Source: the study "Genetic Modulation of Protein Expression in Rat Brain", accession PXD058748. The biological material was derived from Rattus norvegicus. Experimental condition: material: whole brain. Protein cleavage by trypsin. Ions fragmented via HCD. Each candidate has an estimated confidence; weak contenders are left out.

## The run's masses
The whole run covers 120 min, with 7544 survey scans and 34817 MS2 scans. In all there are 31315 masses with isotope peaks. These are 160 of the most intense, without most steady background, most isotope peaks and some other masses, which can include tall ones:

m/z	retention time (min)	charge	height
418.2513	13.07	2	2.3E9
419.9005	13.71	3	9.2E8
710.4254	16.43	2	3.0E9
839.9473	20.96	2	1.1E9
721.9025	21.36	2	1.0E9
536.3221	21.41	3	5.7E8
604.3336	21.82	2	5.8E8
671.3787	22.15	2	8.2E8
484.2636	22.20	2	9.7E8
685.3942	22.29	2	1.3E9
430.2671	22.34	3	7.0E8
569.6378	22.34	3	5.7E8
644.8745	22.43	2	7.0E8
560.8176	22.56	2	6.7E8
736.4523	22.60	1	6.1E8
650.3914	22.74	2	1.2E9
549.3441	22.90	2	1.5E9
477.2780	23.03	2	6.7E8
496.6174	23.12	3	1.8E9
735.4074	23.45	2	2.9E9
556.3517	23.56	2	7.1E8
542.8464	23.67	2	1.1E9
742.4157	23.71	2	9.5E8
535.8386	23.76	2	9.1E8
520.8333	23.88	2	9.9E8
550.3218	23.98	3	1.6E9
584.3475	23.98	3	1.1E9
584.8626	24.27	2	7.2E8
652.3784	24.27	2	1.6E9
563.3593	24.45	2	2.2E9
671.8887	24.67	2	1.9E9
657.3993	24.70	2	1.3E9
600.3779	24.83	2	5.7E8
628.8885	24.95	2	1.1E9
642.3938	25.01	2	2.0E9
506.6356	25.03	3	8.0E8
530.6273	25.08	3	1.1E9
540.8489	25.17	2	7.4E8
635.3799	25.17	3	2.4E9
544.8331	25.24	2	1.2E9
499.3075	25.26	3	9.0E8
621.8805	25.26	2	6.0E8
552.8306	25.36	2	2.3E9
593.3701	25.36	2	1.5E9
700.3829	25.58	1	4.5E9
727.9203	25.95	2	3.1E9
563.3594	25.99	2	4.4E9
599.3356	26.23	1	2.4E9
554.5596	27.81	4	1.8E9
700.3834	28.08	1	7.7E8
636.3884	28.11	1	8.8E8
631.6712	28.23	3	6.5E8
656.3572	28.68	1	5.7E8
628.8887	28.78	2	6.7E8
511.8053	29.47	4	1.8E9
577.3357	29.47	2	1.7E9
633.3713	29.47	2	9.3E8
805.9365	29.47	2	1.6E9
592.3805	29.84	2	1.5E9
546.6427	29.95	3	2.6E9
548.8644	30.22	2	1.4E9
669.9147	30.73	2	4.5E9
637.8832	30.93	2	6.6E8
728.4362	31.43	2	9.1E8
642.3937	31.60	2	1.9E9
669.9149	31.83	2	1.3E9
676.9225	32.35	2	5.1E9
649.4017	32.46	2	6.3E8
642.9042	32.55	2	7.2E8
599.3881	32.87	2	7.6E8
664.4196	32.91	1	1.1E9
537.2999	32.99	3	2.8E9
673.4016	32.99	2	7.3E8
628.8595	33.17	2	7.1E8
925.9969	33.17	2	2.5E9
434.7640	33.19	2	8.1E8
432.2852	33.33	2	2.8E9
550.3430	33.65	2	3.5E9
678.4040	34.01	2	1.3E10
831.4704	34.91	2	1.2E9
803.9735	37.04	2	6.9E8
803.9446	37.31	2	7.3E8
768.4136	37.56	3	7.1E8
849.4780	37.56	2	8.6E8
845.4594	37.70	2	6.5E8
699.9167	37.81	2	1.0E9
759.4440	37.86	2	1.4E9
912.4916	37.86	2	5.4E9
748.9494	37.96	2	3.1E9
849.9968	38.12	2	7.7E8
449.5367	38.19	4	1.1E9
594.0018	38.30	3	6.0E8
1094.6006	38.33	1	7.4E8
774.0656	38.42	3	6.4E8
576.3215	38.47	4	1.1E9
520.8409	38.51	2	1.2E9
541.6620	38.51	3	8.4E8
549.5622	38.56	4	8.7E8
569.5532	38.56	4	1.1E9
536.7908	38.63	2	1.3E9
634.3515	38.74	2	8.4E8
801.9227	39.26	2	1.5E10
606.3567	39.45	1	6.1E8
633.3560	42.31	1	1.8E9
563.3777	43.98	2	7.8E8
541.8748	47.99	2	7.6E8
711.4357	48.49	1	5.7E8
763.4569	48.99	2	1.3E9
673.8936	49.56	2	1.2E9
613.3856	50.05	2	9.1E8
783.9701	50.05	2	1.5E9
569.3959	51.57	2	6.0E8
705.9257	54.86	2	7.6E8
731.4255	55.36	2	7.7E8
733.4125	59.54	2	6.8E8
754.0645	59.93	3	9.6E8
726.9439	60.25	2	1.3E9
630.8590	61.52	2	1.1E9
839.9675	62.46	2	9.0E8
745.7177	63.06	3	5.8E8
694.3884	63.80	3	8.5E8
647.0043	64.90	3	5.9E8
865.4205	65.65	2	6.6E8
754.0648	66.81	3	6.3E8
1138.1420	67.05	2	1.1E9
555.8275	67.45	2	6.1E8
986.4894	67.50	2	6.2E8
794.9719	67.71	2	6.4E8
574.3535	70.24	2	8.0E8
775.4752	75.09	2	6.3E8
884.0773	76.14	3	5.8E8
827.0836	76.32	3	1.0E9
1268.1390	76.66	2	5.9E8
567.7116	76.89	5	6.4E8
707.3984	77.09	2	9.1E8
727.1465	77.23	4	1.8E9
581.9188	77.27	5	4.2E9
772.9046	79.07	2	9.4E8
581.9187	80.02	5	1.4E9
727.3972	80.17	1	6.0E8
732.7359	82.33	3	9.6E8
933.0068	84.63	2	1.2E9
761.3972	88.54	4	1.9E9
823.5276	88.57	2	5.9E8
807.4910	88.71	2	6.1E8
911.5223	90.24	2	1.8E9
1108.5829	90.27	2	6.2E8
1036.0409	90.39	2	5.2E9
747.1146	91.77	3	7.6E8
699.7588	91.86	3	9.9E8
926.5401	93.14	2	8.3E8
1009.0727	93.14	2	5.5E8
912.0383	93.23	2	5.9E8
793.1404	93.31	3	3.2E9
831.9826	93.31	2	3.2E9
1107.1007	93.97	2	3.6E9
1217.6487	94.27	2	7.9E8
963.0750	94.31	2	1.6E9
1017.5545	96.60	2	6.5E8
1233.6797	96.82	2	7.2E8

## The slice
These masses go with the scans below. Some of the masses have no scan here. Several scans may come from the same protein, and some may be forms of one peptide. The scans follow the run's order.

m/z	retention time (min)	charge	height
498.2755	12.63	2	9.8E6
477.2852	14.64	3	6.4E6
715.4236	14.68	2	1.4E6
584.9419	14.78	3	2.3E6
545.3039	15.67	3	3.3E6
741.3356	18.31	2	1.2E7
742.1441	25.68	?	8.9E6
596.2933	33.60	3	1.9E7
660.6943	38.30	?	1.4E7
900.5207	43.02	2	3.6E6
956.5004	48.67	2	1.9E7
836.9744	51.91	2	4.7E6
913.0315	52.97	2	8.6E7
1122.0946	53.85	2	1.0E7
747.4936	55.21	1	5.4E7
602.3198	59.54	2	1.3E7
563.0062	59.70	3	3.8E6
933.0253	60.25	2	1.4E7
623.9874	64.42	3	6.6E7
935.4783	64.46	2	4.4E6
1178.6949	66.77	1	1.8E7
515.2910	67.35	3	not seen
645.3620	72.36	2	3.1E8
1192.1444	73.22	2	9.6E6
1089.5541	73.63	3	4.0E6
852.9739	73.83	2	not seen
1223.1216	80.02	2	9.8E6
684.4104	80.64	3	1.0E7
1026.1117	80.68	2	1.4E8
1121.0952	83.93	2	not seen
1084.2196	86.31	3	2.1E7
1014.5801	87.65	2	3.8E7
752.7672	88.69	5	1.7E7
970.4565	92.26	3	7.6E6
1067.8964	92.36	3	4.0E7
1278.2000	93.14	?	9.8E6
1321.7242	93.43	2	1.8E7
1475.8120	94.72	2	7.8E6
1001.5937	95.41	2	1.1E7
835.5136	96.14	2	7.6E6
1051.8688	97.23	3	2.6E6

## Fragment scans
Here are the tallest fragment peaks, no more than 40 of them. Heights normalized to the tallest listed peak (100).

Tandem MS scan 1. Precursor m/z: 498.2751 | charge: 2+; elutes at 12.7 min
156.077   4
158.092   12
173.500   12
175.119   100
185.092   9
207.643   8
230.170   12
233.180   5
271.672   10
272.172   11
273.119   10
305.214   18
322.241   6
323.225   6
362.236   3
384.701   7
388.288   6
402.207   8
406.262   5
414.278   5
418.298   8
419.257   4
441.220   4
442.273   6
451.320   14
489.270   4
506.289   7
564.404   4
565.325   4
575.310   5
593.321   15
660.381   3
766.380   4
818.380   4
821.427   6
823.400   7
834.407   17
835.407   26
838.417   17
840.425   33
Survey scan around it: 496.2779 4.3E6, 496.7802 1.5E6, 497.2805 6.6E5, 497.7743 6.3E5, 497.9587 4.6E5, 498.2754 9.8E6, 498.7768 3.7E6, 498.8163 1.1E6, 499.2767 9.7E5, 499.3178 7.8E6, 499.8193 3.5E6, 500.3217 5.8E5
Marked peaks:
175.119,y_1
305.214,cleaved tag
593.321,b_4
158.092,y_1-NH3
273.119,y_2-NH3
506.289,b_3
821.427,b_6
575.310,b_4-H2O
419.257,b_2
565.325,a_4
489.270,p-H2O(2+)
362.236,b_1
Best match: (+304.21)-GGSSLDR (confidence 0.95)
Source protein: Dual E2 ubiquitin-conjugating enzyme/E3 ubiquitin-protein ligase BIRC6 (Birc6, A0A0G2JZ53)

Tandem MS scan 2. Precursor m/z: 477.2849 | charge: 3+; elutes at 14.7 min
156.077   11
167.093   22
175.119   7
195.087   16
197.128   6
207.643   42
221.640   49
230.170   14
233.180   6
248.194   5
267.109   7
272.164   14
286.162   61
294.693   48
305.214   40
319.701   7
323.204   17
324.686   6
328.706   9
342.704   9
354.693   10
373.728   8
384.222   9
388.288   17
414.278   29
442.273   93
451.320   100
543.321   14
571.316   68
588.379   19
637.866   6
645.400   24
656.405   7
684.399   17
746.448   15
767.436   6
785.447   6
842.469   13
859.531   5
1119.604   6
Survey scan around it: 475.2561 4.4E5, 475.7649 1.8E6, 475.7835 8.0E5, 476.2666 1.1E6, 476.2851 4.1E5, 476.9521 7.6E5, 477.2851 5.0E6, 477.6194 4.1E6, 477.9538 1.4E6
Marked peaks:
451.320,y_1
442.273,b_1
571.316,b_2
286.162,b_2(2+)
221.640,b_1(2+)
294.693,y_2(2+)
305.214,cleaved tag
414.278,a_1
645.400,y_3
167.093,internal-GH-CO
588.379,y_2
684.399,b_3
323.204,y_3(2+)
195.087,internal-GH
746.448,y_4
543.321,a_2
842.469,b_5
342.704,b_3(2+)
384.222,b_4-H2O(2+)
373.728,y_4(2+)
656.405,a_3
767.436,b_4-H2O
785.447,b_4
859.531,y_5
Best match: (+304.21)-HELTGHK(+304.21) (confidence 0.99)
Source protein: 5'-AMP-activated protein kinase catalytic subunit alpha-1 (Prkaa1, P54645)

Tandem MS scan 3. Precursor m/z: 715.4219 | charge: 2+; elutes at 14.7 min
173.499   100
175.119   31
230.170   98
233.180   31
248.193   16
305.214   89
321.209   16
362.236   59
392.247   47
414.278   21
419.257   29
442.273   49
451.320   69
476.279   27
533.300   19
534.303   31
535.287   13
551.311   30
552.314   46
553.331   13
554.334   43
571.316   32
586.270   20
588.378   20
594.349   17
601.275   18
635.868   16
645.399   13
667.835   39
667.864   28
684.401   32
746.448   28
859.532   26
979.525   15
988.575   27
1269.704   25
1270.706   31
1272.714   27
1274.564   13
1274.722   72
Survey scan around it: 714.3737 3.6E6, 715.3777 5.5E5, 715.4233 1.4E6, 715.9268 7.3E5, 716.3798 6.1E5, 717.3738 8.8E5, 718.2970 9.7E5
Same neutral mass as scan 2, in a different charge state and at about the same time. The peaks in common include that scan's b_1, b_2, b_3, y_1, y_2, y_3, y_4 and y_5.
Marked peaks:
305.214,cleaved tag
451.320,y_1
442.273,b_1
684.401,b_3
571.316,b_2
746.448,y_4
988.575,y_6
859.532,y_5
414.278,a_1
588.378,y_2
979.525,b_6
645.399,y_3
Best match: (+304.21)-HELTGHK(+304.21) (confidence 0.99)
Source protein: 5'-AMP-activated protein kinase catalytic subunit alpha-1 (Prkaa1, P54645)

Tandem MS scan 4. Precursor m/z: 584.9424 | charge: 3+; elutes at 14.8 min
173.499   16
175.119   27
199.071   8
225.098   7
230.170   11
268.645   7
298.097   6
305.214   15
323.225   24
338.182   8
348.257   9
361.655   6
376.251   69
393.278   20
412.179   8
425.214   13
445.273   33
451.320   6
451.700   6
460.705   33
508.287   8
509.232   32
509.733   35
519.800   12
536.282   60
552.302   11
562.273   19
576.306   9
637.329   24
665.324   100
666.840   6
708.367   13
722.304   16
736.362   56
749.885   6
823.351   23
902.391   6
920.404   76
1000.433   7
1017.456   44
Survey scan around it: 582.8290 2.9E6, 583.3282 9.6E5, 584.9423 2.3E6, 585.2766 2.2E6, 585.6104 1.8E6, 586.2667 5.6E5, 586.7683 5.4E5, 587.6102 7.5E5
Marked peaks:
665.324,b_3
920.404,y_7
376.251,b_1
536.282,b_2
736.362,b_4
1017.456,y_8
509.733,y_8(2+) iso1
460.705,y_7(2+)
509.232,y_8(2+)
175.119,y_1
637.329,a_3
823.351,y_6
562.273,y_4
722.304,y_5
305.214,cleaved tag
708.367,a_4
425.214,y_3
348.257,a_1
338.182,y_2
508.287,a_2
412.179,y_6(2+)
1000.433,y_8-NH3
225.098,internal-HS
361.655,y_5(2+)
902.391,y_7-H2O
451.700,y_7-H2O(2+)
298.097,internal-C(+57.02)H
Best match: (+304.21)-AC(+57.02)EAPPTC(+57.02)HSYR (confidence 0.99)
Source protein: Thrombospondin type-1 domain-containing protein 7A (Thsd7a, F1MA97)

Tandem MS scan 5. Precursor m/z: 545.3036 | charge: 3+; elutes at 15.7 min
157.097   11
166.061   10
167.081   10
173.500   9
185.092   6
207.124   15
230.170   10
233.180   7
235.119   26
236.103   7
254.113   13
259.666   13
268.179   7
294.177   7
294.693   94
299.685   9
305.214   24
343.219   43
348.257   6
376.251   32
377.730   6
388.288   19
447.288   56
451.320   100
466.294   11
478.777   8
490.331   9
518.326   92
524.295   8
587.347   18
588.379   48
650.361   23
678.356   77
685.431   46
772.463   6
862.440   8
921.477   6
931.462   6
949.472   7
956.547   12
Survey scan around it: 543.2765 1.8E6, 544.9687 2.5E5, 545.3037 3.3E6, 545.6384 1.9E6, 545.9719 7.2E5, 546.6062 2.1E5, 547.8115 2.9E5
Marked peaks:
451.320,y_1
294.693,y_2(2+)
518.326,b_3
678.356,b_4
447.288,b_2
588.379,y_2
685.431,y_3
343.219,y_3(2+)
376.251,b_1
235.119,internal-PH
305.214,cleaved tag
650.361,a_4
207.124,internal-PH-CO
956.547,y_6
157.097,internal-PS-CO
167.081,internal-PS-H2O
490.331,a_3
862.440,b_6
478.777,y_6(2+)
949.472,b_7
772.463,y_4
931.462,b_7-H2O
185.092,internal-PS
348.257,a_1
377.730,y_4-H2O(2+)
921.477,a_7
Best match: (+304.21)-AAAC(+57.02)PSSPHK(+304.21) (confidence 0.99)
Source protein: SLIT-ROBO Rho GTPase activating protein 3 (Srgap3, A0A8I6GHT9)

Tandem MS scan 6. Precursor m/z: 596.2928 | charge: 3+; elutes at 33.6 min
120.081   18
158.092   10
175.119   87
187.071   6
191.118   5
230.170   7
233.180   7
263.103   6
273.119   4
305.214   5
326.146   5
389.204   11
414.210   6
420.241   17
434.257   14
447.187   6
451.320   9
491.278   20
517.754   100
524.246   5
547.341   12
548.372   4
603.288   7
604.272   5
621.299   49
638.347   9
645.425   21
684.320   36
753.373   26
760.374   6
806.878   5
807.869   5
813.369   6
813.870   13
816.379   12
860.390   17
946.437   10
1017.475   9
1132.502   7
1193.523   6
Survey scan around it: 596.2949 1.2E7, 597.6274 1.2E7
Marked peaks:
517.754,y_9(2+)
175.119,y_1
621.299,y_5
684.320,y_12(2+)
753.373,b_4
491.278,b_2
120.081,Imm-F
420.241,b_1
389.204,y_6(2+)
946.437,y_8-NH3
158.092,y_1-NH3
1017.475,y_9-NH3
638.347,b_3
603.288,y_5-H2O
1132.502,y_10-NH3
414.210,internal-AGER
447.187,internal-PSFD
760.374,y_6-NH3
187.071,internal-DA
263.103,internal-FD
305.214,cleaved tag
524.246,y_4
604.272,y_5-NH3
806.878,b_12(2+)
273.119,y_2-NH3
Best match: (+304.21)-DAFDAGERPSFDR (confidence 0.99)
Source protein: Rho GTPase activating protein 25 (Arhgap25, A0A8I6A5M6)

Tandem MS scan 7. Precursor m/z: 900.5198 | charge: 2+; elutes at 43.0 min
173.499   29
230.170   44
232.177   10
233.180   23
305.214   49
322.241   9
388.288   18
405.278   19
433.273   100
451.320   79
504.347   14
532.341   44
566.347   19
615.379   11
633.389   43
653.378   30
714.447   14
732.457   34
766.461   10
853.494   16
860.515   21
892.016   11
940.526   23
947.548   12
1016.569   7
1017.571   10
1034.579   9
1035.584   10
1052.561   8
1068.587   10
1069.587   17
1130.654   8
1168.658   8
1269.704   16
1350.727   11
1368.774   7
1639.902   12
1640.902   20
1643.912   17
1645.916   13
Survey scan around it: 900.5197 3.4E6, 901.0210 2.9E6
Marked peaks:
433.273,b_1
451.320,y_1
305.214,cleaved tag
532.341,b_2
633.389,b_3
732.457,b_4
653.378,y_3
940.526,y_6
860.515,b_5
566.347,y_2
405.278,a_1
853.494,y_5
504.347,a_2
714.447,b_4-H2O
947.548,b_6
615.379,b_3-H2O
892.016,p-NH3(2+)
1068.587,y_7
766.461,y_4
1035.584,b_7 iso1
1034.579,b_7
1016.569,b_7-H2O
Best match: (+304.21)-QVTVQSSLSDK(+304.21) (confidence 0.99)
Source protein: Solute carrier family 35 member B4 (Slc35b4, A6IEL0)

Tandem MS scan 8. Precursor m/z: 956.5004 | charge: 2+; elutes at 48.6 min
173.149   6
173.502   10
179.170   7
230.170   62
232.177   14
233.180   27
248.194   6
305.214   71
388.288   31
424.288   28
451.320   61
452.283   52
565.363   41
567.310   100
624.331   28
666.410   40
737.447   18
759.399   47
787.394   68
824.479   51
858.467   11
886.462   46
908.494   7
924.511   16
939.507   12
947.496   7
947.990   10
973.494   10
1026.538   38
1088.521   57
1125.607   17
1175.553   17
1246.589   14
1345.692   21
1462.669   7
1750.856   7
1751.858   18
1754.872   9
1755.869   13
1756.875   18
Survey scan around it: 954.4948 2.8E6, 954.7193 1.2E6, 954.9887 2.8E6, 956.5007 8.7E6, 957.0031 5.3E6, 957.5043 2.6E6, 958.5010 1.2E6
Marked peaks:
567.310,b_2
305.214,cleaved tag
787.394,b_4
451.320,y_1
1088.521,b_7
452.283,b_1
824.479,y_5
759.399,a_4
886.462,b_5
565.363,y_2
666.410,y_3
1026.538,y_7
624.331,b_3
424.288,a_1
1345.692,y_10
737.447,y_4
1175.553,b_8
1125.607,y_8
1246.589,b_9
939.507,y_6
858.467,a_5
973.494,b_6
947.990,p-NH3(2+)
947.496,p-H2O(2+)
Best match: (+304.21)-FDGYVSDSATNK(+304.21) (confidence 0.99)
Source protein: long-chain-fatty-acid--CoA ligase (Slc27a1, Q6GMM8)

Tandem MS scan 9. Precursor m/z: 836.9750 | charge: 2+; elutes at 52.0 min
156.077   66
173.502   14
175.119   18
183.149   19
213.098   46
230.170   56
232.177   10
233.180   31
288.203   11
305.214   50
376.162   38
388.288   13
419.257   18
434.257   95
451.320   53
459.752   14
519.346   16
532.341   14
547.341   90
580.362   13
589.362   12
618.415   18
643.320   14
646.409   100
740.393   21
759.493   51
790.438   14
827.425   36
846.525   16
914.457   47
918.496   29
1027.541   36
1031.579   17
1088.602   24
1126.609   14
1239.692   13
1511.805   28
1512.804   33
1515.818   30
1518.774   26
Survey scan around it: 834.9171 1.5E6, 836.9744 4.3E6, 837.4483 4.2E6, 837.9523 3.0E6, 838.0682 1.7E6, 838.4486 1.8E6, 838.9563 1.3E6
Marked peaks:
646.409,b_3
434.257,b_1
547.341,b_2
451.320,y_1
759.493,b_4
305.214,cleaved tag
914.457,y_5
827.425,y_4
1027.541,y_6
740.393,y_3
618.415,a_3
846.525,b_5
519.346,a_2
1126.609,y_7
1239.692,y_8
580.362,y_2
Best match: (+304.21)-ELVLSSC(+57.02)EK(+304.21) (confidence 0.99)
Source protein: BRCA2 and CDKN1A interacting protein (Bccip, D3ZB65)

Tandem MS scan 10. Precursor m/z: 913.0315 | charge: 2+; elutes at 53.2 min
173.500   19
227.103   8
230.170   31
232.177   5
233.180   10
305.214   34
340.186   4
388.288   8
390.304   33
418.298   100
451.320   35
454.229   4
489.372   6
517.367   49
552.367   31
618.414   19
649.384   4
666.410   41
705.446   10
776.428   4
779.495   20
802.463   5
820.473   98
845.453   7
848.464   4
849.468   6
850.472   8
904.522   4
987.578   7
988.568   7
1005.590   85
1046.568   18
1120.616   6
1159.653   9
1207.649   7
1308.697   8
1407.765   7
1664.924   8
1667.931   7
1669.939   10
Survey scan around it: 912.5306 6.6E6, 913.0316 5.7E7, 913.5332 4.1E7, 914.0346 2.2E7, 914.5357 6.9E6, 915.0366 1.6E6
Marked peaks:
418.298,b_1
820.473,b_5
1005.590,y_6
517.367,b_2
666.410,y_3
451.320,y_1
305.214,cleaved tag
390.304,a_1
552.367,y_2
779.495,y_4
618.414,b_3
1046.568,b_7
705.446,b_4
1159.653,b_8
1308.697,y_9
227.103,internal-PE
988.568,y_6-NH3
1407.765,y_10
987.578,y_6-H2O
1207.649,y_8
489.372,a_2
1120.616,y_7
802.463,b_5-H2O
649.384,y_3-NH3
904.522,p-NH3(2+)
454.229,internal-PEIN
340.186,internal-PEI
Best match: (+304.21)-LVTSDPEINTK(+304.21) (confidence 0.99)
Source protein: Nuclear migration protein nudC (Nudc, Q63525)

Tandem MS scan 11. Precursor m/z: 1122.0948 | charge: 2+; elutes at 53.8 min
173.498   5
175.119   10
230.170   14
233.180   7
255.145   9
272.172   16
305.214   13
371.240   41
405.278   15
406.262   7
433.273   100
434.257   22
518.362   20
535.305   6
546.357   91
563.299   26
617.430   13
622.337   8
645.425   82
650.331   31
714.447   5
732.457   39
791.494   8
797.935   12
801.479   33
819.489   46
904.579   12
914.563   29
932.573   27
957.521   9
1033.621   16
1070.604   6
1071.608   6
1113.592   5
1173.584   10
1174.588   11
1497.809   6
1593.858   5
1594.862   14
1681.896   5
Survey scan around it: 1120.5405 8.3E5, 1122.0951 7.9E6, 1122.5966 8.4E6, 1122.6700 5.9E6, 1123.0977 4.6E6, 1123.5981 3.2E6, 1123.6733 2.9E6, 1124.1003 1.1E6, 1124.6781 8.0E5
Marked peaks:
371.240,y_3
650.331,b_3
563.299,b_2
434.257,b_1
272.172,y_2
305.214,cleaved tag
1174.588,y_11 iso1
1173.584,y_11
175.119,y_1
957.521,b_6
255.145,y_2-NH3
622.337,a_3
406.262,a_1
535.305,a_2
1071.608,b_7 iso1
1070.604,b_7
1593.858,y_15
1113.592,p-NH3(2+)
Best match: (+304.21)-EESPPLIGQQSTVSDVPR (confidence 0.90)
Source protein: Fibronectin (Fn1, P04937)

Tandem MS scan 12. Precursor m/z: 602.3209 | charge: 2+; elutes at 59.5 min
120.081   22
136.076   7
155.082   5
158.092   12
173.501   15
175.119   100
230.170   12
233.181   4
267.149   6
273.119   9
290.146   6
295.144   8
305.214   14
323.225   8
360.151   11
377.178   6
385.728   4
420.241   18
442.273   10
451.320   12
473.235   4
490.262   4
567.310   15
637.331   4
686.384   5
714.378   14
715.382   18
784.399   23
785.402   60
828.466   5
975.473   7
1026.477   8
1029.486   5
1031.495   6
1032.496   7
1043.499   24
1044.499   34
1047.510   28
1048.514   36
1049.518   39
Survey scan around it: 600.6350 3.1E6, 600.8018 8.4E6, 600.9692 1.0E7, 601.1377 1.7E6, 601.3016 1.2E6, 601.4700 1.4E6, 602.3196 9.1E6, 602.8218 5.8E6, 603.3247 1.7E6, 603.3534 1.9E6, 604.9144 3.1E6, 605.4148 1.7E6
Marked peaks:
175.119,y_1
784.399,y_6
120.081,Imm-F
420.241,b_1
567.310,b_2
714.378,b_3
305.214,cleaved tag
158.092,y_1-NH3
360.151,y_3-NH3
273.119,y_2-NH3
295.144,internal-FF
377.178,y_3
290.146,y_2
267.149,internal-FF-CO
686.384,a_3
473.235,y_4-NH3
490.262,y_4
637.331,y_5
Best match: (+304.21)-DFFLSDR (confidence 0.99)
Source protein: Ubiquitin carboxyl-terminal hydrolase (Usp22, D3ZTX7)

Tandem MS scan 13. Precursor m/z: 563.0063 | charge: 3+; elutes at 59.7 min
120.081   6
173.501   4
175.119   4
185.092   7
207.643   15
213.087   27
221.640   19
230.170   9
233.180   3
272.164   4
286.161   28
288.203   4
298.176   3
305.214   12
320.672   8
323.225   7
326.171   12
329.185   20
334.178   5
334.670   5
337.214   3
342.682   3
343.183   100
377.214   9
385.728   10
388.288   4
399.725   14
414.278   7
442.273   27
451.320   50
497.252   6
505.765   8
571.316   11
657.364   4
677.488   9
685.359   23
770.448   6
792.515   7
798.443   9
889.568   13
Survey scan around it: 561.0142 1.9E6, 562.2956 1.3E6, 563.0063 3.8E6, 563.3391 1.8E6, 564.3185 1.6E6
Marked peaks:
343.183,b_3(2+)
451.320,y_1
286.161,b_2(2+)
213.087,internal-PD
442.273,b_1
685.359,b_3
221.640,b_1(2+)
399.725,b_4(2+)
889.568,y_5
305.214,cleaved tag
326.171,internal-LPD
571.316,b_2
677.488,y_3
798.443,b_4
505.765,b_6(2+)
414.278,a_1
792.515,y_4
185.092,internal-PD-CO
497.252,b_6-NH3(2+)
770.448,a_4
334.178,b_3-H2O(2+)
334.670,b_3-NH3(2+)
657.364,a_3
Best match: (+304.21)-HENLPDILK(+304.21) (confidence 0.99)
Source protein: Transcription activation suppressor (Tasor, A0A8I6AIB8)

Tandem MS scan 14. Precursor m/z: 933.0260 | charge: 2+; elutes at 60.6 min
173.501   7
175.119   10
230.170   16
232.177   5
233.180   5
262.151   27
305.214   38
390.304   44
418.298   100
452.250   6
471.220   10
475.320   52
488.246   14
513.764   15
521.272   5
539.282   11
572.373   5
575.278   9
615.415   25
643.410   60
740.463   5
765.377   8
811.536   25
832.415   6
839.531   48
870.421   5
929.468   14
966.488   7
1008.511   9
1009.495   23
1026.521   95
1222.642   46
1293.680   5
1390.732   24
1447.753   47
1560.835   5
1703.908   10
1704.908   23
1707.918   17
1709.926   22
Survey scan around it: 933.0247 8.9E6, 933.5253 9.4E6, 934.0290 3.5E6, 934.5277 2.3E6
Marked peaks:
418.298,b_1
1026.521,y_10
643.410,b_4
475.320,b_2
839.531,b_6
1447.753,y_15
1222.642,y_12
390.304,a_1
305.214,cleaved tag
262.151,y_2
615.415,a_4
811.536,a_6
1390.732,y_14
1009.495,y_10-NH3
513.764,y_10(2+)
488.246,y_4
929.468,y_9
539.282,internal-PPGSLS
175.119,y_1
471.220,y_4-NH3
1008.511,y_10-H2O
575.278,y_5
452.250,internal-PPGSL
832.415,y_8
572.373,b_3
740.463,b_5
1293.680,y_13
Best match: (+304.21)-LGPAPVPPGSLSPESR (confidence 0.99)
Source protein: ADP-dependent glucokinase (Adpgk, G3V784)

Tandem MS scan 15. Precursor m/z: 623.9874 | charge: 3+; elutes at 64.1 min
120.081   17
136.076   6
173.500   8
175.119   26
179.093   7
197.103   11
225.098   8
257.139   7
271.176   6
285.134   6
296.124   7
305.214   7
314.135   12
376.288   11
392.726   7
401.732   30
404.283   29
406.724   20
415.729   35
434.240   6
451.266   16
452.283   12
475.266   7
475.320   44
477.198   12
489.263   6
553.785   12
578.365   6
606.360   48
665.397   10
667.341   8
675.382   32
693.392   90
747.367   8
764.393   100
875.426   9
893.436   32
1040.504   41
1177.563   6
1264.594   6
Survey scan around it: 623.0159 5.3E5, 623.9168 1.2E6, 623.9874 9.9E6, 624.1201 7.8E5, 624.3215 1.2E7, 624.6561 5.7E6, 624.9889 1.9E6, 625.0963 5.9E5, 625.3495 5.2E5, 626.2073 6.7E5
Marked peaks:
764.393,y_6
693.392,b_4
606.360,b_3
475.320,b_2
1040.504,y_8
415.729,b_5(2+)
893.436,y_7
675.382,b_4-H2O
404.283,b_1
175.119,y_1
406.724,b_5-H2O(2+)
120.081,Imm-F
451.266,y_3
477.198,internal-PSEY
553.785,b_7(2+)
314.135,internal-EPS
197.103,internal-SH-CO
376.288,a_1
665.397,a_4
875.426,y_7-H2O
667.341,y_5
747.367,y_6-NH3
225.098,internal-SH
296.124,internal-EPS-H2O
305.214,cleaved tag
257.139,internal-HF-CO
285.134,internal-HF
578.365,a_3
1264.594,y_10
271.176,y_2-NH3
1177.563,y_9
489.263,b_6(2+)
434.240,y_3-NH3
136.076,Imm-Y
Best match: (+304.21)-VAMSHFEPSEYIR (confidence 0.99)
Source protein: Aconitate hydratase, mitochondrial (Aco2, Q9ER34)

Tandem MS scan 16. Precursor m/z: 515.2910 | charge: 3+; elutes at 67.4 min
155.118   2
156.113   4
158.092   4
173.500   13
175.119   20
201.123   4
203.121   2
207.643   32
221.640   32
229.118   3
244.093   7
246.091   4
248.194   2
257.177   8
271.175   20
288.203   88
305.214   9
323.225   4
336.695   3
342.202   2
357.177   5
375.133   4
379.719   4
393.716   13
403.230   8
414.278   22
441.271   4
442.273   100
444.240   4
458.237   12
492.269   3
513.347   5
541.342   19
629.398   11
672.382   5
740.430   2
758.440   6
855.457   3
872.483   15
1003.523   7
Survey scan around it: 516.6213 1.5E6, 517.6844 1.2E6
Marked peaks:
442.273,b_1
288.203,y_2
221.640,b_1(2+)
414.278,a_1
175.119,y_1
271.175,b_2(2+)
541.342,b_2
872.483,y_7
393.716,b_4(2+)
458.237,b_5(2+)
629.398,y_5
305.214,cleaved tag
403.230,y_3
1003.523,y_8
244.093,internal-NE
758.440,y_6
357.177,internal-NEL
672.382,b_3
513.347,a_2
158.092,y_1-NH3
246.091,internal-MN
201.123,internal-ID-CO
375.133,internal-MNE
855.457,y_7-NH3
336.695,b_3(2+)
229.118,internal-ID
342.202,internal-LID
740.430,y_6-H2O
Best match: (+304.21)-HVMNELIDLR (confidence 0.99)
Source protein: Dedicator of cyto-kinesis 3 (Dock3, F1M4N6)

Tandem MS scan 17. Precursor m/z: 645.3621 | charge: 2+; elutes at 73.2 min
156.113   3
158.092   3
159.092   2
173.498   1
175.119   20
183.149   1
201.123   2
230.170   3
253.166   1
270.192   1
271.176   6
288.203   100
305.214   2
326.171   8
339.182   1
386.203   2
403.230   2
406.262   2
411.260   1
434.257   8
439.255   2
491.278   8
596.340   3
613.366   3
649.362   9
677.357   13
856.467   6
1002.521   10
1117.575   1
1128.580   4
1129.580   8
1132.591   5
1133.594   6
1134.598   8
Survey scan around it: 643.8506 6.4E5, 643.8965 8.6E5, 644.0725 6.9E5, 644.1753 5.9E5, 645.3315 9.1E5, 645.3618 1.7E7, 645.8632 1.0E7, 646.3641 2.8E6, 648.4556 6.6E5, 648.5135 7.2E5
Marked peaks:
288.203,y_2
175.119,y_1
677.357,b_3
1002.521,b_6
649.362,a_3
326.171,internal-PLD
491.278,b_2
434.257,b_1
271.176,y_2-NH3
856.467,y_7
596.340,y_5-NH3
613.366,y_5
158.092,y_1-NH3
386.203,y_3-NH3
305.214,cleaved tag
439.255,internal-PLDI
403.230,y_3
159.092,Imm-W
406.262,a_1
270.192,y_2-H2O
Best match: (+304.21)-EGWPLDIR (confidence 0.99)
Source protein: Aconitate hydratase, mitochondrial (Aco2, Q9ER34)

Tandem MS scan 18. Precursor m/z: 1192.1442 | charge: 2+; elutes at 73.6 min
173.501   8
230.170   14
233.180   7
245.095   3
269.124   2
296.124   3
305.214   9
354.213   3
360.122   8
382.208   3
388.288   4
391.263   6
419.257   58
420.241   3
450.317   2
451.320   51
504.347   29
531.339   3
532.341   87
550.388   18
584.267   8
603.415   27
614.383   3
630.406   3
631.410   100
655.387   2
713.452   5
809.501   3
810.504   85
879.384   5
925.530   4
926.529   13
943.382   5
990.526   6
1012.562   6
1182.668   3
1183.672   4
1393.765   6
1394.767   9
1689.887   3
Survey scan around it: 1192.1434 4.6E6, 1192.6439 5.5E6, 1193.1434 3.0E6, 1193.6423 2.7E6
Marked peaks:
631.410,b_3
532.341,b_2
810.504,y_4
419.257,b_1
451.320,y_1
504.347,a_2
603.415,a_3
550.388,y_2
926.529,b_6-CH4SO
305.214,cleaved tag
1394.767,b_11-CH4SO
360.122,internal-PM(+15.99)D
584.267,internal-PNGLSD
391.263,a_1
1012.562,y_6
990.526,b_6
1393.765,y_10
713.452,y_3
925.530,y_5
1183.672,y_8 iso1
382.208,internal-PNGL
245.095,internal-PM(+15.99)
614.383,b_3-NH3
1182.668,y_8
269.124,internal-PNG
Best match: (+304.21)-NLVPM(+15.99)DPNGLSDPYVK(+304.21) (confidence 0.99)
Source protein: Protein kinase C beta type (Prkcb, P68403)

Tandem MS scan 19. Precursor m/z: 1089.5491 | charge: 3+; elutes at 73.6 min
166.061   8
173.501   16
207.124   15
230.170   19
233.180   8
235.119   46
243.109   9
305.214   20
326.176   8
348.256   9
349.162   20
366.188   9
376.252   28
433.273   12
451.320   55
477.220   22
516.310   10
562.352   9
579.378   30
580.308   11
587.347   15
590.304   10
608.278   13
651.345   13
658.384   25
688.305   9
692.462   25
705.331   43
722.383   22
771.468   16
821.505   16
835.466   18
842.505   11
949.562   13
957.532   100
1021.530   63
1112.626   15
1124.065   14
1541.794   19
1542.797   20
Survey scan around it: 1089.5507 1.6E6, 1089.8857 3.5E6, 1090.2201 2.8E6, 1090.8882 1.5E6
Marked peaks:
957.532,b_8-CH4SO
1021.530,b_8
451.320,y_1
235.119,internal-PH
705.331,internal-PHNQLD
579.378,y_2
376.252,b_1
658.384,b_5-CH4SO
692.462,y_3
722.383,b_5
477.220,internal-PHNQ
349.162,internal-PHN
1542.797,y_10 iso1
305.214,cleaved tag
1541.794,y_10
835.466,b_6
821.505,y_4
771.468,b_6-CH4SO
207.124,internal-PH-CO
587.347,b_4-CH4SO
1112.626,y_6
651.345,b_4
949.562,y_5
433.273,b_2
580.308,b_3
842.505,b_7-CH4SO
516.310,b_3-CH4SO
590.304,internal-PHNQL
243.109,internal-NQ
348.256,a_1
562.352,y_2-NH3
Best match: (+304.21)-AGM(+15.99)AAIADPHNQLDPNSMYQELQK(+304.21) (confidence 0.98)
Source protein: long-chain-fatty-acid--CoA ligase (Slc27a1, Q6GMM8)

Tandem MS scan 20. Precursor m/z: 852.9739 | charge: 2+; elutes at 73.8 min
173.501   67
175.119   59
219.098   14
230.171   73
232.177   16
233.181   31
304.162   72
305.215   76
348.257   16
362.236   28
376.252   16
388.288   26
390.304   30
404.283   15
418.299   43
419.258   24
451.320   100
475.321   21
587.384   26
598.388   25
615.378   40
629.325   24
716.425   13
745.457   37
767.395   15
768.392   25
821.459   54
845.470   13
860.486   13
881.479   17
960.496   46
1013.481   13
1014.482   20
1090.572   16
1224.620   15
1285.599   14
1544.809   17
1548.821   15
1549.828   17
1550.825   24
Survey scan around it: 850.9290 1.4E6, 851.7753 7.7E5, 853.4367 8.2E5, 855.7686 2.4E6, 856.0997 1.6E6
Marked peaks:
451.320,y_1
305.215,cleaved tag
960.496,b_7
615.378,b_4
745.457,y_3
362.236,b_1
587.384,a_4
598.388,y_2
419.258,b_2
1090.572,y_6
716.425,b_5
845.470,b_6
860.486,y_4
Best match: (+304.21)-GGPVTEDFFK(+304.21) (confidence 0.99)
Source protein: Conserved oligomeric Golgi complex subunit 6 (Cog6, Q68FP9)

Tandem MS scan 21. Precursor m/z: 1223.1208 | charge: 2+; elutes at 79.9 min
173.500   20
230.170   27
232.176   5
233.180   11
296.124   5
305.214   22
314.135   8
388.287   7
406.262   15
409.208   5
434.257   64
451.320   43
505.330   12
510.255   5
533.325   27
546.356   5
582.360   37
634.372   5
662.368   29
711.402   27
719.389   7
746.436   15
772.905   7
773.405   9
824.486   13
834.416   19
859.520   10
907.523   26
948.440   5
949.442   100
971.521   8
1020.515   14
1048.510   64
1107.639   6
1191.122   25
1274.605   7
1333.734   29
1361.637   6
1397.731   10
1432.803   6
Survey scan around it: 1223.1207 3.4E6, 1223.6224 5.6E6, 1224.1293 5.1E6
Marked peaks:
949.442,b_6
434.257,b_1
1048.510,b_7
451.320,y_1
582.360,y_2
1333.734,y_9-CH4SO
662.368,b_3
711.402,y_3
533.325,b_2
907.523,y_5-CH4SO
1191.122,p-CH4SO(2+)
305.214,cleaved tag
834.416,b_5
406.262,a_1
1020.515,a_7
824.486,y_4
505.330,a_2
1397.731,y_9
971.521,y_5
314.135,internal-PES
719.389,b_4
1274.605,b_9
1107.639,y_7-CH4SO
1361.637,b_10
1432.803,y_10-CH4SO
634.372,a_3
296.124,internal-PES-H2O
Best match: (+304.21)-EVEGDDVPESIM(+15.99)LEMK(+304.21) (confidence 0.99)
Source protein: Heterogeneous nuclear ribonucleoprotein U-like protein 2 (Hnrnpul2, A6HZV0)

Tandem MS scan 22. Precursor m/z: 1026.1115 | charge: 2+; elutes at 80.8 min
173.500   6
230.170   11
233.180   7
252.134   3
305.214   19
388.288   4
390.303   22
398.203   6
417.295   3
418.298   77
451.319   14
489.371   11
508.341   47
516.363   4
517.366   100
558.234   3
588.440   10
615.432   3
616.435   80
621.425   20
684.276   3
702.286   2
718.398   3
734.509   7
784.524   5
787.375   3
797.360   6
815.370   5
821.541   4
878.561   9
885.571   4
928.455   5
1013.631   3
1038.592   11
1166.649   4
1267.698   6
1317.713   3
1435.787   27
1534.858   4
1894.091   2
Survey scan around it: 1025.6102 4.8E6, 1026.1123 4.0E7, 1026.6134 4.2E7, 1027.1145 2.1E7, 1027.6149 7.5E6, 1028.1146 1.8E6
Marked peaks:
517.366,b_2
616.435,b_3
418.298,b_1
508.341,y_2
1435.787,y_11
390.303,a_1
621.425,y_3
305.214,cleaved tag
451.319,y_1
1038.592,y_7
489.371,a_2
588.440,a_3
878.561,y_6
734.509,y_4
1267.698,y_9
398.203,internal-PATQ
784.524,b_5
821.541,y_5
885.571,b_6
1534.858,y_12
1166.649,y_8
718.398,y_11(2+)
558.234,internal-PATQC(+57.02)
1317.713,b_10
1013.631,b_7
Best match: (+304.21)-LVVPATQC(+57.02)GSLIGK(+304.21) (confidence 0.99)
Source protein: Poly(rC) binding protein 1 (Pcbp1, A0A8I6AH91)

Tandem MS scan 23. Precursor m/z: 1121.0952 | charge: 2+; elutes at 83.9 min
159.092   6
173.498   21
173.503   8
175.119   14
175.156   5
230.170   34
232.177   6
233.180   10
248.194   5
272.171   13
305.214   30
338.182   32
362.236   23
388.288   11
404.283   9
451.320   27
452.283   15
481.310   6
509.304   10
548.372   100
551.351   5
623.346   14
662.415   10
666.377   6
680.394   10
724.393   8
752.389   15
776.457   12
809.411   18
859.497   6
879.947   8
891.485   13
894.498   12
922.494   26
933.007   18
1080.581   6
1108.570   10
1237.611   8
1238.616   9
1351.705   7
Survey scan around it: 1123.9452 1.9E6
Marked peaks:
548.372,y_2
305.214,cleaved tag
451.320,y_1
922.494,b_6
362.236,b_1
809.411,b_5
752.389,b_4
623.346,b_3
891.485,y_5
776.457,y_4
894.498,a_6
1108.570,b_7
509.304,b_2
662.415,y_3
1238.616,b_8 iso1
1237.611,b_8
724.393,a_4
1080.581,a_7
159.092,Imm-W
481.310,a_2
Best match: (+304.21)-GFNEGLWEIDNNPK(+304.21) (confidence 0.99)
Source protein: PC4 and SFRS1-interacting protein (Psip1, Q812D1)

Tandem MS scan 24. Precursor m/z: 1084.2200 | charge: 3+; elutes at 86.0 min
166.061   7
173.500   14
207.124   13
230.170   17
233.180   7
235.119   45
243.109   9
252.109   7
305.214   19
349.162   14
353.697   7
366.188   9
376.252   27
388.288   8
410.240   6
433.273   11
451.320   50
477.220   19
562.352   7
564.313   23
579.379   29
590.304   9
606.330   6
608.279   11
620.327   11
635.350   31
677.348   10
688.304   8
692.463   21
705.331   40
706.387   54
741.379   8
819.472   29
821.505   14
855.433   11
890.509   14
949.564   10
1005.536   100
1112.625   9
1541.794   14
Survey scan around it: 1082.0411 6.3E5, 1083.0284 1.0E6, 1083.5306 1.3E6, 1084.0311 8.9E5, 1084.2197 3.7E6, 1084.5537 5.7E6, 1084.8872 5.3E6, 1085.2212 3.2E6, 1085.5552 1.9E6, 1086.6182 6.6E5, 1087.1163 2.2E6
Relative to scan 19, the neutral mass is about 15.99 Da lighter. Shared peaks include that scan's b_2, y_1, y_2, y_3, y_4, y_5, y_6 and y_10. Shifted by that mass: scan 19's b_3 to 564.313, b_4 to 635.350, b_5 to 706.387, b_6 to 819.472, b_8 to 1005.536.
Marked peaks:
1005.536,b_8
706.387,b_5
451.320,y_1
235.119,internal-PH
705.331,internal-PHNQLD
635.350,b_4
579.379,y_2
819.472,b_6
376.252,b_1
564.313,b_3
692.463,y_3
305.214,cleaved tag
477.220,internal-PHNQ
890.509,b_7
349.162,internal-PHN
821.505,y_4
1541.794,y_10
207.124,internal-PH-CO
433.273,b_2
855.433,b_14(2+)
620.327,b_10(2+)
949.564,y_5
677.348,b_11(2+)
590.304,internal-PHNQL
1112.625,y_6
243.109,internal-NQ
741.379,b_12(2+)
562.352,y_2-NH3
252.109,internal-HN
Best match: (+304.21)-AGMAAIADPHNQLDPNSMYQELQK(+304.21) (confidence 0.99)
Source protein: long-chain-fatty-acid--CoA ligase (Slc27a1, Q6GMM8)

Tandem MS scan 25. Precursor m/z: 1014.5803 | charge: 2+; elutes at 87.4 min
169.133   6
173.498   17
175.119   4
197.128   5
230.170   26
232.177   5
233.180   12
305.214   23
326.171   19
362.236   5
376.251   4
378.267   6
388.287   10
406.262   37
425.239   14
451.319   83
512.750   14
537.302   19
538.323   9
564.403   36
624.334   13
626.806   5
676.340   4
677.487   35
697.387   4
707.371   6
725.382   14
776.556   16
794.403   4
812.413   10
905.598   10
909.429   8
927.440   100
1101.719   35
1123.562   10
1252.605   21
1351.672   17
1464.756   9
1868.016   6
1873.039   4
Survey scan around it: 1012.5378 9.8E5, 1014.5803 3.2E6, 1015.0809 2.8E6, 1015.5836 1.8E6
Marked peaks:
927.440,b_6
451.319,y_1
406.262,b_1
564.403,y_2
677.487,y_3
1101.719,y_7
305.214,cleaved tag
1252.605,b_9
326.171,internal-PVE
537.302,b_2
1351.672,b_10
776.556,y_4
425.239,internal-PVEV
725.382,b_4
624.334,b_3
1123.562,b_8
905.598,y_5
812.413,b_5
538.323,internal-PVEVL
1464.756,b_11
909.429,b_6-H2O
707.371,b_4-H2O
169.133,internal-PV-CO
378.267,a_1
197.128,internal-PV
794.403,b_5-H2O
697.387,a_4
Best match: (+304.21)-TMSTSDPVEVLIK(+304.21) (confidence 0.99)
Source protein: Protein LYRIC (Mtdh, Q9Z1W6)

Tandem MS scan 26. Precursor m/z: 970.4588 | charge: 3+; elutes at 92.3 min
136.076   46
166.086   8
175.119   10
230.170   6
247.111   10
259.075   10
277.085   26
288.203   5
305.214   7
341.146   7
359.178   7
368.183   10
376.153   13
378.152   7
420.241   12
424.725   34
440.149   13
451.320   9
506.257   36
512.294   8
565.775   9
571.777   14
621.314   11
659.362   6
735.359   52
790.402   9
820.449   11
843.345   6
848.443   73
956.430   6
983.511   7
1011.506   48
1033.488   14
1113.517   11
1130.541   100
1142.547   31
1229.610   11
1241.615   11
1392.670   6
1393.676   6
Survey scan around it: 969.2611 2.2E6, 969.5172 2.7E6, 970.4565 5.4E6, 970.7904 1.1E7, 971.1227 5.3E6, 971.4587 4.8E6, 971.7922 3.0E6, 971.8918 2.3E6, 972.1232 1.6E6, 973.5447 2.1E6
Marked peaks:
1130.541,y_10
848.443,b_5
735.359,b_4
1011.506,b_6
136.076,Imm-Y
1142.547,b_7
277.085,internal-M(+15.99)E
1033.488,y_9
440.149,internal-M(+15.99)EY
376.153,internal-VM(+15.99)E
420.241,b_1
820.449,a_5
1241.615,b_8
1229.610,y_11
621.314,b_3
1113.517,y_10-NH3
247.111,internal-VM(+15.99)
175.119,y_1
259.075,internal-M(+15.99)E-H2O
790.402,y_6
565.775,y_10(2+)
512.294,y_4
305.214,cleaved tag
341.146,internal-PGGE
378.152,internal-MVM(+15.99)
983.511,a_6
659.362,y_5
1393.676,y_12 iso1
1392.670,y_12
288.203,y_2
Best match: (+304.21)-DNSNLYMVM(+15.99)EYVPGGEMFSHLR (confidence 0.99)
Source protein: cAMP-dependent protein kinase catalytic subunit alpha (Prkaca, P27791) (or a close relative)

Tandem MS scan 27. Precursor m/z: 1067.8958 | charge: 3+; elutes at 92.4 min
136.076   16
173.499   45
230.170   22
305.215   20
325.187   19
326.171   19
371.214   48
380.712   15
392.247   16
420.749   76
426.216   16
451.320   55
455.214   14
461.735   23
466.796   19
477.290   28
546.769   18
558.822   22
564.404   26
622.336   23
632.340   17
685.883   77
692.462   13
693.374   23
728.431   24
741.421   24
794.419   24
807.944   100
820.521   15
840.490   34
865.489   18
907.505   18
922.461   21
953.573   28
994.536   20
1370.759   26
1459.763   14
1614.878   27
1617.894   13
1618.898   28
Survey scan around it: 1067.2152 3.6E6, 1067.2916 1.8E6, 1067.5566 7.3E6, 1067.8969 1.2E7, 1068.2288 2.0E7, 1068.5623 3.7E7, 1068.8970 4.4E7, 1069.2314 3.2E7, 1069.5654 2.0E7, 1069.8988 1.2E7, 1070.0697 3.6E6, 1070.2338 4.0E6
Marked peaks:
420.749,b_5(2+)
451.320,y_1
371.214,b_4(2+)
840.490,b_5
477.290,b_6(2+)
953.573,b_6
564.404,y_2
741.421,b_4
558.822,b_7(2+)
305.215,cleaved tag
326.171,internal-PID
632.340,b_8(2+)
136.076,Imm-Y
820.521,y_4
455.214,internal-EPID
692.462,y_3
Best match: (+304.21)-HGLEVIYM(+15.99)IEPIDEYC(+57.02)VQQLK(+304.21) (confidence 0.90)
Source protein: Heat shock protein HSP 90-alpha (Hsp90aa1, P82995)
Looks chimeric with: (+304.21)-STEATLSFGYLDPFPPEDRPEVK(+304.21) [z=3] - b_3 622.336, b_4 693.374, b_5 794.419, b_6 907.505, b_7 994.536, y_9 1370.759, y_11 1614.878

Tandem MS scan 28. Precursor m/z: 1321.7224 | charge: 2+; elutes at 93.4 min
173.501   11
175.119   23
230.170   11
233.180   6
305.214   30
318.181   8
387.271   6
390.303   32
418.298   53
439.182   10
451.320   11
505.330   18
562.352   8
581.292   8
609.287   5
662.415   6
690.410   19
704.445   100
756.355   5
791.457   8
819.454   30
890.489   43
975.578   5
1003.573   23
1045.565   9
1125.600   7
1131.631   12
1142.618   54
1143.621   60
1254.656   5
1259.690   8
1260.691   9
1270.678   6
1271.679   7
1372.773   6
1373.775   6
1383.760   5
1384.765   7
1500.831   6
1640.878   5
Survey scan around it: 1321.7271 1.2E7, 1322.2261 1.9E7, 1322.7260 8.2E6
Marked peaks:
704.445,y_6
1143.621,y_10 iso1
1142.618,y_10
418.298,b_1
890.489,b_6
390.303,a_1
819.454,b_5
305.214,cleaved tag
175.119,y_1
1003.573,b_7
690.410,b_4
505.330,b_2
1131.631,b_8
439.182,internal-PPED
1260.691,b_9 iso1
1045.565,y_9
318.181,internal-GLF
791.457,a_5
1259.690,b_9
562.352,b_3
1125.600,y_10-NH3
1271.679,y_11 iso1
1384.765,y_12 iso1
1373.775,b_10 iso1
1372.773,b_10
387.271,y_3
662.415,a_4
1270.678,y_11
1500.831,b_11
609.287,internal-PPEDGL
1383.760,y_12
975.578,a_7
Best match: (+304.21)-ISGQEAIQQLQPPEDGLFLVR (confidence 0.99)
Source protein: Megakaryocyte-associated tyrosine-protein kinase (Matk, P41243)

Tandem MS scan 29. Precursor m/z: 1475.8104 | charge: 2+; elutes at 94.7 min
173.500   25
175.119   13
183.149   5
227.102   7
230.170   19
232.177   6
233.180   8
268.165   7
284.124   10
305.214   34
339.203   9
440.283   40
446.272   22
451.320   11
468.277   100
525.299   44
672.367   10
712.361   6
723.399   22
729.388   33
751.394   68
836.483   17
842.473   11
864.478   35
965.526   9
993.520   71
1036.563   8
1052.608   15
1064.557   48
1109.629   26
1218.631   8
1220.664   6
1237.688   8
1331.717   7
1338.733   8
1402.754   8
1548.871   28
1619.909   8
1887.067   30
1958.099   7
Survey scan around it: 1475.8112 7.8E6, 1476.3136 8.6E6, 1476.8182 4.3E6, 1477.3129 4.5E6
Marked peaks:
468.277,b_1
993.520,b_6
751.394,b_4
1064.557,b_7
525.299,b_2
440.283,a_1
864.478,b_5
305.214,cleaved tag
729.388,y_7
1887.067,y_19
1548.871,y_15
1109.629,y_11
723.399,a_4
446.272,y_4
836.483,a_5
1052.608,y_10
175.119,y_1
842.473,y_8
672.367,y_6
284.124,internal-GPE
965.526,a_6
339.203,internal-APGL
1218.631,b_9
1036.563,a_7
1338.733,y_13
1619.909,y_16
1237.688,y_12
1402.754,b_11
227.102,internal-PE
268.165,internal-PGL
1958.099,y_20
1331.717,b_10
1220.664,y_12-NH3
712.361,y_7-NH3
Best match: (+304.21)-YGPEIEAPGLAPLTQGPLLGPEAVTR (confidence 0.99)
Source protein: Extracellular leucine-rich repeat and fibronectin type III domain containing 1 (Elfn1, D3ZZ44)

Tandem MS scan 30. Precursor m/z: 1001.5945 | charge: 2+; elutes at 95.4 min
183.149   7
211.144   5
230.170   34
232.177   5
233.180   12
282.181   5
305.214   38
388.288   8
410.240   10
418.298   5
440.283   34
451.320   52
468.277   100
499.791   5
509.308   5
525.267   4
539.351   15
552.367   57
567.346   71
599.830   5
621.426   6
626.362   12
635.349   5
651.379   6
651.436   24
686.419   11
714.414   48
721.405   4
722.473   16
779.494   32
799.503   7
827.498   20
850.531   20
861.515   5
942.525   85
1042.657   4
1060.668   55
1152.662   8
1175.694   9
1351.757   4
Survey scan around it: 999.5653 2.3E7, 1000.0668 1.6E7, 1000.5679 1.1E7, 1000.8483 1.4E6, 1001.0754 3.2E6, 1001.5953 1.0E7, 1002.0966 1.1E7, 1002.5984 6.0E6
Marked peaks:
468.277,b_1
942.525,b_5
567.346,b_2
552.367,y_2
1060.668,y_8
451.320,y_1
714.414,b_3
305.214,cleaved tag
440.283,a_1
779.494,y_5
651.436,y_3
850.531,y_6
827.498,b_4
722.473,y_4
539.351,a_2
686.419,a_3
410.240,internal-PLAGA
1175.694,y_9
1152.662,b_7
183.149,internal-PL-CO
799.503,a_4
282.181,internal-PLA
509.308,internal-PLAGAV
211.144,internal-PL
1042.657,y_8-H2O
1351.757,b_10
Best match: (+304.21)-YVFLDPLAGAVTK(+304.21) (confidence 0.99)
Source protein: WASH complex subunit 1 (Washc1, B2RYF7)

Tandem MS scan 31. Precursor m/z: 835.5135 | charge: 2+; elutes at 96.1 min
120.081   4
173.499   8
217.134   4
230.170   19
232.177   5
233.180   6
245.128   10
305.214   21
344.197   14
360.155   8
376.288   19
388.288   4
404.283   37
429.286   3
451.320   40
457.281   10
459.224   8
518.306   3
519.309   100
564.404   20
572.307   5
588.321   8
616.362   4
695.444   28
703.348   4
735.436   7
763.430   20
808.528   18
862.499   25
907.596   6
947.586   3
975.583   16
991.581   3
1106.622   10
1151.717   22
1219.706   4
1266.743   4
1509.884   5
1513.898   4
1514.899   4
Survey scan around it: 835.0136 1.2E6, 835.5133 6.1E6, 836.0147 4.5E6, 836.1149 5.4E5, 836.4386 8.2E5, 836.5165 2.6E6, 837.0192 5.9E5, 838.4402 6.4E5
Marked peaks:
519.309,b_2
451.320,y_1
404.283,b_1
695.444,y_3
862.499,b_5
1151.717,y_7
305.214,cleaved tag
763.430,b_4
564.404,y_2
376.288,a_1
808.528,y_4
975.583,b_6
344.197,internal-PFV
457.281,internal-PFVI
1106.622,b_7
245.128,internal-PF
459.224,internal-DPFV
360.155,internal-DPF
588.321,internal-PFVIM
735.436,a_4
907.596,y_5
120.081,Imm-F
1266.743,y_8
217.134,internal-PF-CO
1219.706,b_8
616.362,b_3
947.586,a_6
Best match: (+304.21)-VDPFVIMIK(+304.21) (confidence 0.99)
Source protein: GPI inositol-deacylase (Pgap1, Q765A7)

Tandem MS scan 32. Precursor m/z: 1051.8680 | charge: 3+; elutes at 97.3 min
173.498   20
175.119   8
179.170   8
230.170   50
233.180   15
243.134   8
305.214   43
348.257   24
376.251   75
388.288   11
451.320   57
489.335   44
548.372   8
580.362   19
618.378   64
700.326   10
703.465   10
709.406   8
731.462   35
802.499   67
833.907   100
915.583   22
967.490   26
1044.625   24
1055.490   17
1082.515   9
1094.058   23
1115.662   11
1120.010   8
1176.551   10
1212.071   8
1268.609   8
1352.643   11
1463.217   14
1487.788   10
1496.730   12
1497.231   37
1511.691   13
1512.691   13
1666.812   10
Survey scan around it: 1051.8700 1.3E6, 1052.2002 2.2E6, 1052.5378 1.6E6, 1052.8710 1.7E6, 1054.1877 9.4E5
Marked peaks:
833.907,y_11(2+)
376.251,b_1
802.499,b_5
618.378,b_3
451.320,y_1
489.335,b_2
305.214,cleaved tag
731.462,b_4
967.490,y_5
1044.625,b_7
348.257,a_1
1094.058,b_18(2+)
915.583,b_6
580.362,y_2
1055.490,y_16(2+)
1115.662,b_8
1487.788,b_12
1666.812,y_11
1176.551,y_18(2+)
703.465,a_4
1082.515,y_6
709.406,y_3
1212.071,y_19(2+)
243.134,internal-LE
1268.609,y_20(2+)
1120.010,y_17(2+)
Best match: (+304.21)-ALELAIEAGAEDVREAEDEEEEK(+304.21) (confidence 0.99)
Source protein: Translational activator of cytochrome c oxidase 1 (Taco1, B2RYT9)

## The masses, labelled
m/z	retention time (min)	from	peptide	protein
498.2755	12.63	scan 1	(+304.21)-GGSSLDR	Birc6
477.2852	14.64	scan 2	(+304.21)-HELTGHK(+304.21)	Prkaa1
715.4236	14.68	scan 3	(+304.21)-HELTGHK(+304.21)	Prkaa1
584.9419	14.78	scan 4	(+304.21)-AC(+57.02)EAPPTC(+57.02)HSYR	Thsd7a
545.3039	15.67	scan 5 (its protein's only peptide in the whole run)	(+304.21)-AAAC(+57.02)PSSPHK(+304.21)	Srgap3 (rests on one peptide)
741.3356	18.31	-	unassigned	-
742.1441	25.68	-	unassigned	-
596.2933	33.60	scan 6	(+304.21)-DAFDAGERPSFDR	Arhgap25
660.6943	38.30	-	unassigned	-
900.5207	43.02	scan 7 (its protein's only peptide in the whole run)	(+304.21)-QVTVQSSLSDK(+304.21)	Slc35b4 (rests on one peptide)
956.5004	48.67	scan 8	(+304.21)-FDGYVSDSATNK(+304.21)	Slc27a1
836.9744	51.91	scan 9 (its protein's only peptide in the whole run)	(+304.21)-ELVLSSC(+57.02)EK(+304.21)	Bccip (rests on one peptide)
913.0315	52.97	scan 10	(+304.21)-LVTSDPEINTK(+304.21)	Nudc
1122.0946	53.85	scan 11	(+304.21)-EESPPLIGQQSTVSDVPR	Fn1
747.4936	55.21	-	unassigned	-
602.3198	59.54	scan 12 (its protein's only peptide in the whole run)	(+304.21)-DFFLSDR	Usp22 (rests on one peptide)
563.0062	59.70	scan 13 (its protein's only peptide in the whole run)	(+304.21)-HENLPDILK(+304.21)	Tasor (rests on one peptide)
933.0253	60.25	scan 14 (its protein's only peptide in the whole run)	(+304.21)-LGPAPVPPGSLSPESR	Adpgk (rests on one peptide)
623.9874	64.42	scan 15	(+304.21)-VAMSHFEPSEYIR	Aco2
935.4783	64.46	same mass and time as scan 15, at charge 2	(+304.21)-VAMSHFEPSEYIR	Aco2
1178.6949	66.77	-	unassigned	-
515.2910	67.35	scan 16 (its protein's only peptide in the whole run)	(+304.21)-HVMNELIDLR	Dock3 (rests on one peptide)
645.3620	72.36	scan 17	(+304.21)-EGWPLDIR	Aco2
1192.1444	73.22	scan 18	(+304.21)-NLVPM(+15.99)DPNGLSDPYVK(+304.21)	Prkcb
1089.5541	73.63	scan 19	(+304.21)-AGM(+15.99)AAIADPHNQLDPNSMYQELQK(+304.21)	Slc27a1
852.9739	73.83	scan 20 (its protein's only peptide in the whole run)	(+304.21)-GGPVTEDFFK(+304.21)	Cog6 (rests on one peptide)
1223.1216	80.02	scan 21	(+304.21)-EVEGDDVPESIM(+15.99)LEMK(+304.21)	Hnrnpul2
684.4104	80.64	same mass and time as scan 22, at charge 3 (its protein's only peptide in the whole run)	(+304.21)-LVVPATQC(+57.02)GSLIGK(+304.21)	Pcbp1 (rests on one peptide)
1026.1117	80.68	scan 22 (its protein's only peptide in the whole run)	(+304.21)-LVVPATQC(+57.02)GSLIGK(+304.21)	Pcbp1 (rests on one peptide)
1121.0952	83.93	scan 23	(+304.21)-GFNEGLWEIDNNPK(+304.21)	Psip1
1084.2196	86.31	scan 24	(+304.21)-AGMAAIADPHNQLDPNSMYQELQK(+304.21)	Slc27a1
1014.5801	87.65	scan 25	(+304.21)-TMSTSDPVEVLIK(+304.21)	Mtdh
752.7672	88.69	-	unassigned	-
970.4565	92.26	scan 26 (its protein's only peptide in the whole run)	(+304.21)-DNSNLYMVM(+15.99)EYVPGGEMFSHLR	Prkaca (or a close relative) (rests on one peptide)
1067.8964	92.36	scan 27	(+304.21)-HGLEVIYM(+15.99)IEPIDEYC(+57.02)VQQLK(+304.21)	Hsp90aa1
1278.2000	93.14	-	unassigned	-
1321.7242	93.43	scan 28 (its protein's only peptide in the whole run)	(+304.21)-ISGQEAIQQLQPPEDGLFLVR	Matk (rests on one peptide)
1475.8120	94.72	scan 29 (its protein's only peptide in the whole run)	(+304.21)-YGPEIEAPGLAPLTQGPLLGPEAVTR	Elfn1 (rests on one peptide)
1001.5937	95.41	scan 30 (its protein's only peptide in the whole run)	(+304.21)-YVFLDPLAGAVTK(+304.21)	Washc1 (rests on one peptide)
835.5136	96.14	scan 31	(+304.21)-VDPFVIMIK(+304.21)	Pgap1
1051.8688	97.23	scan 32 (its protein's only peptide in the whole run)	(+304.21)-ALELAIEAGAEDVREAEDEEEEK(+304.21)	Taco1 (rests on one peptide)

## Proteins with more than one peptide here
- Scans 8, 19 and 24: 2 peptides of long-chain-fatty-acid--CoA ligase (Slc27a1, Q6GMM8). These scans cover residues 474-485 and 562-585 of its 657 residues.
- Scans 15 and 17: 2 peptides of Aconitate hydratase, mitochondrial (Aco2, Q9ER34). These scans cover residues 32-44 and 371-378 of its 780 residues.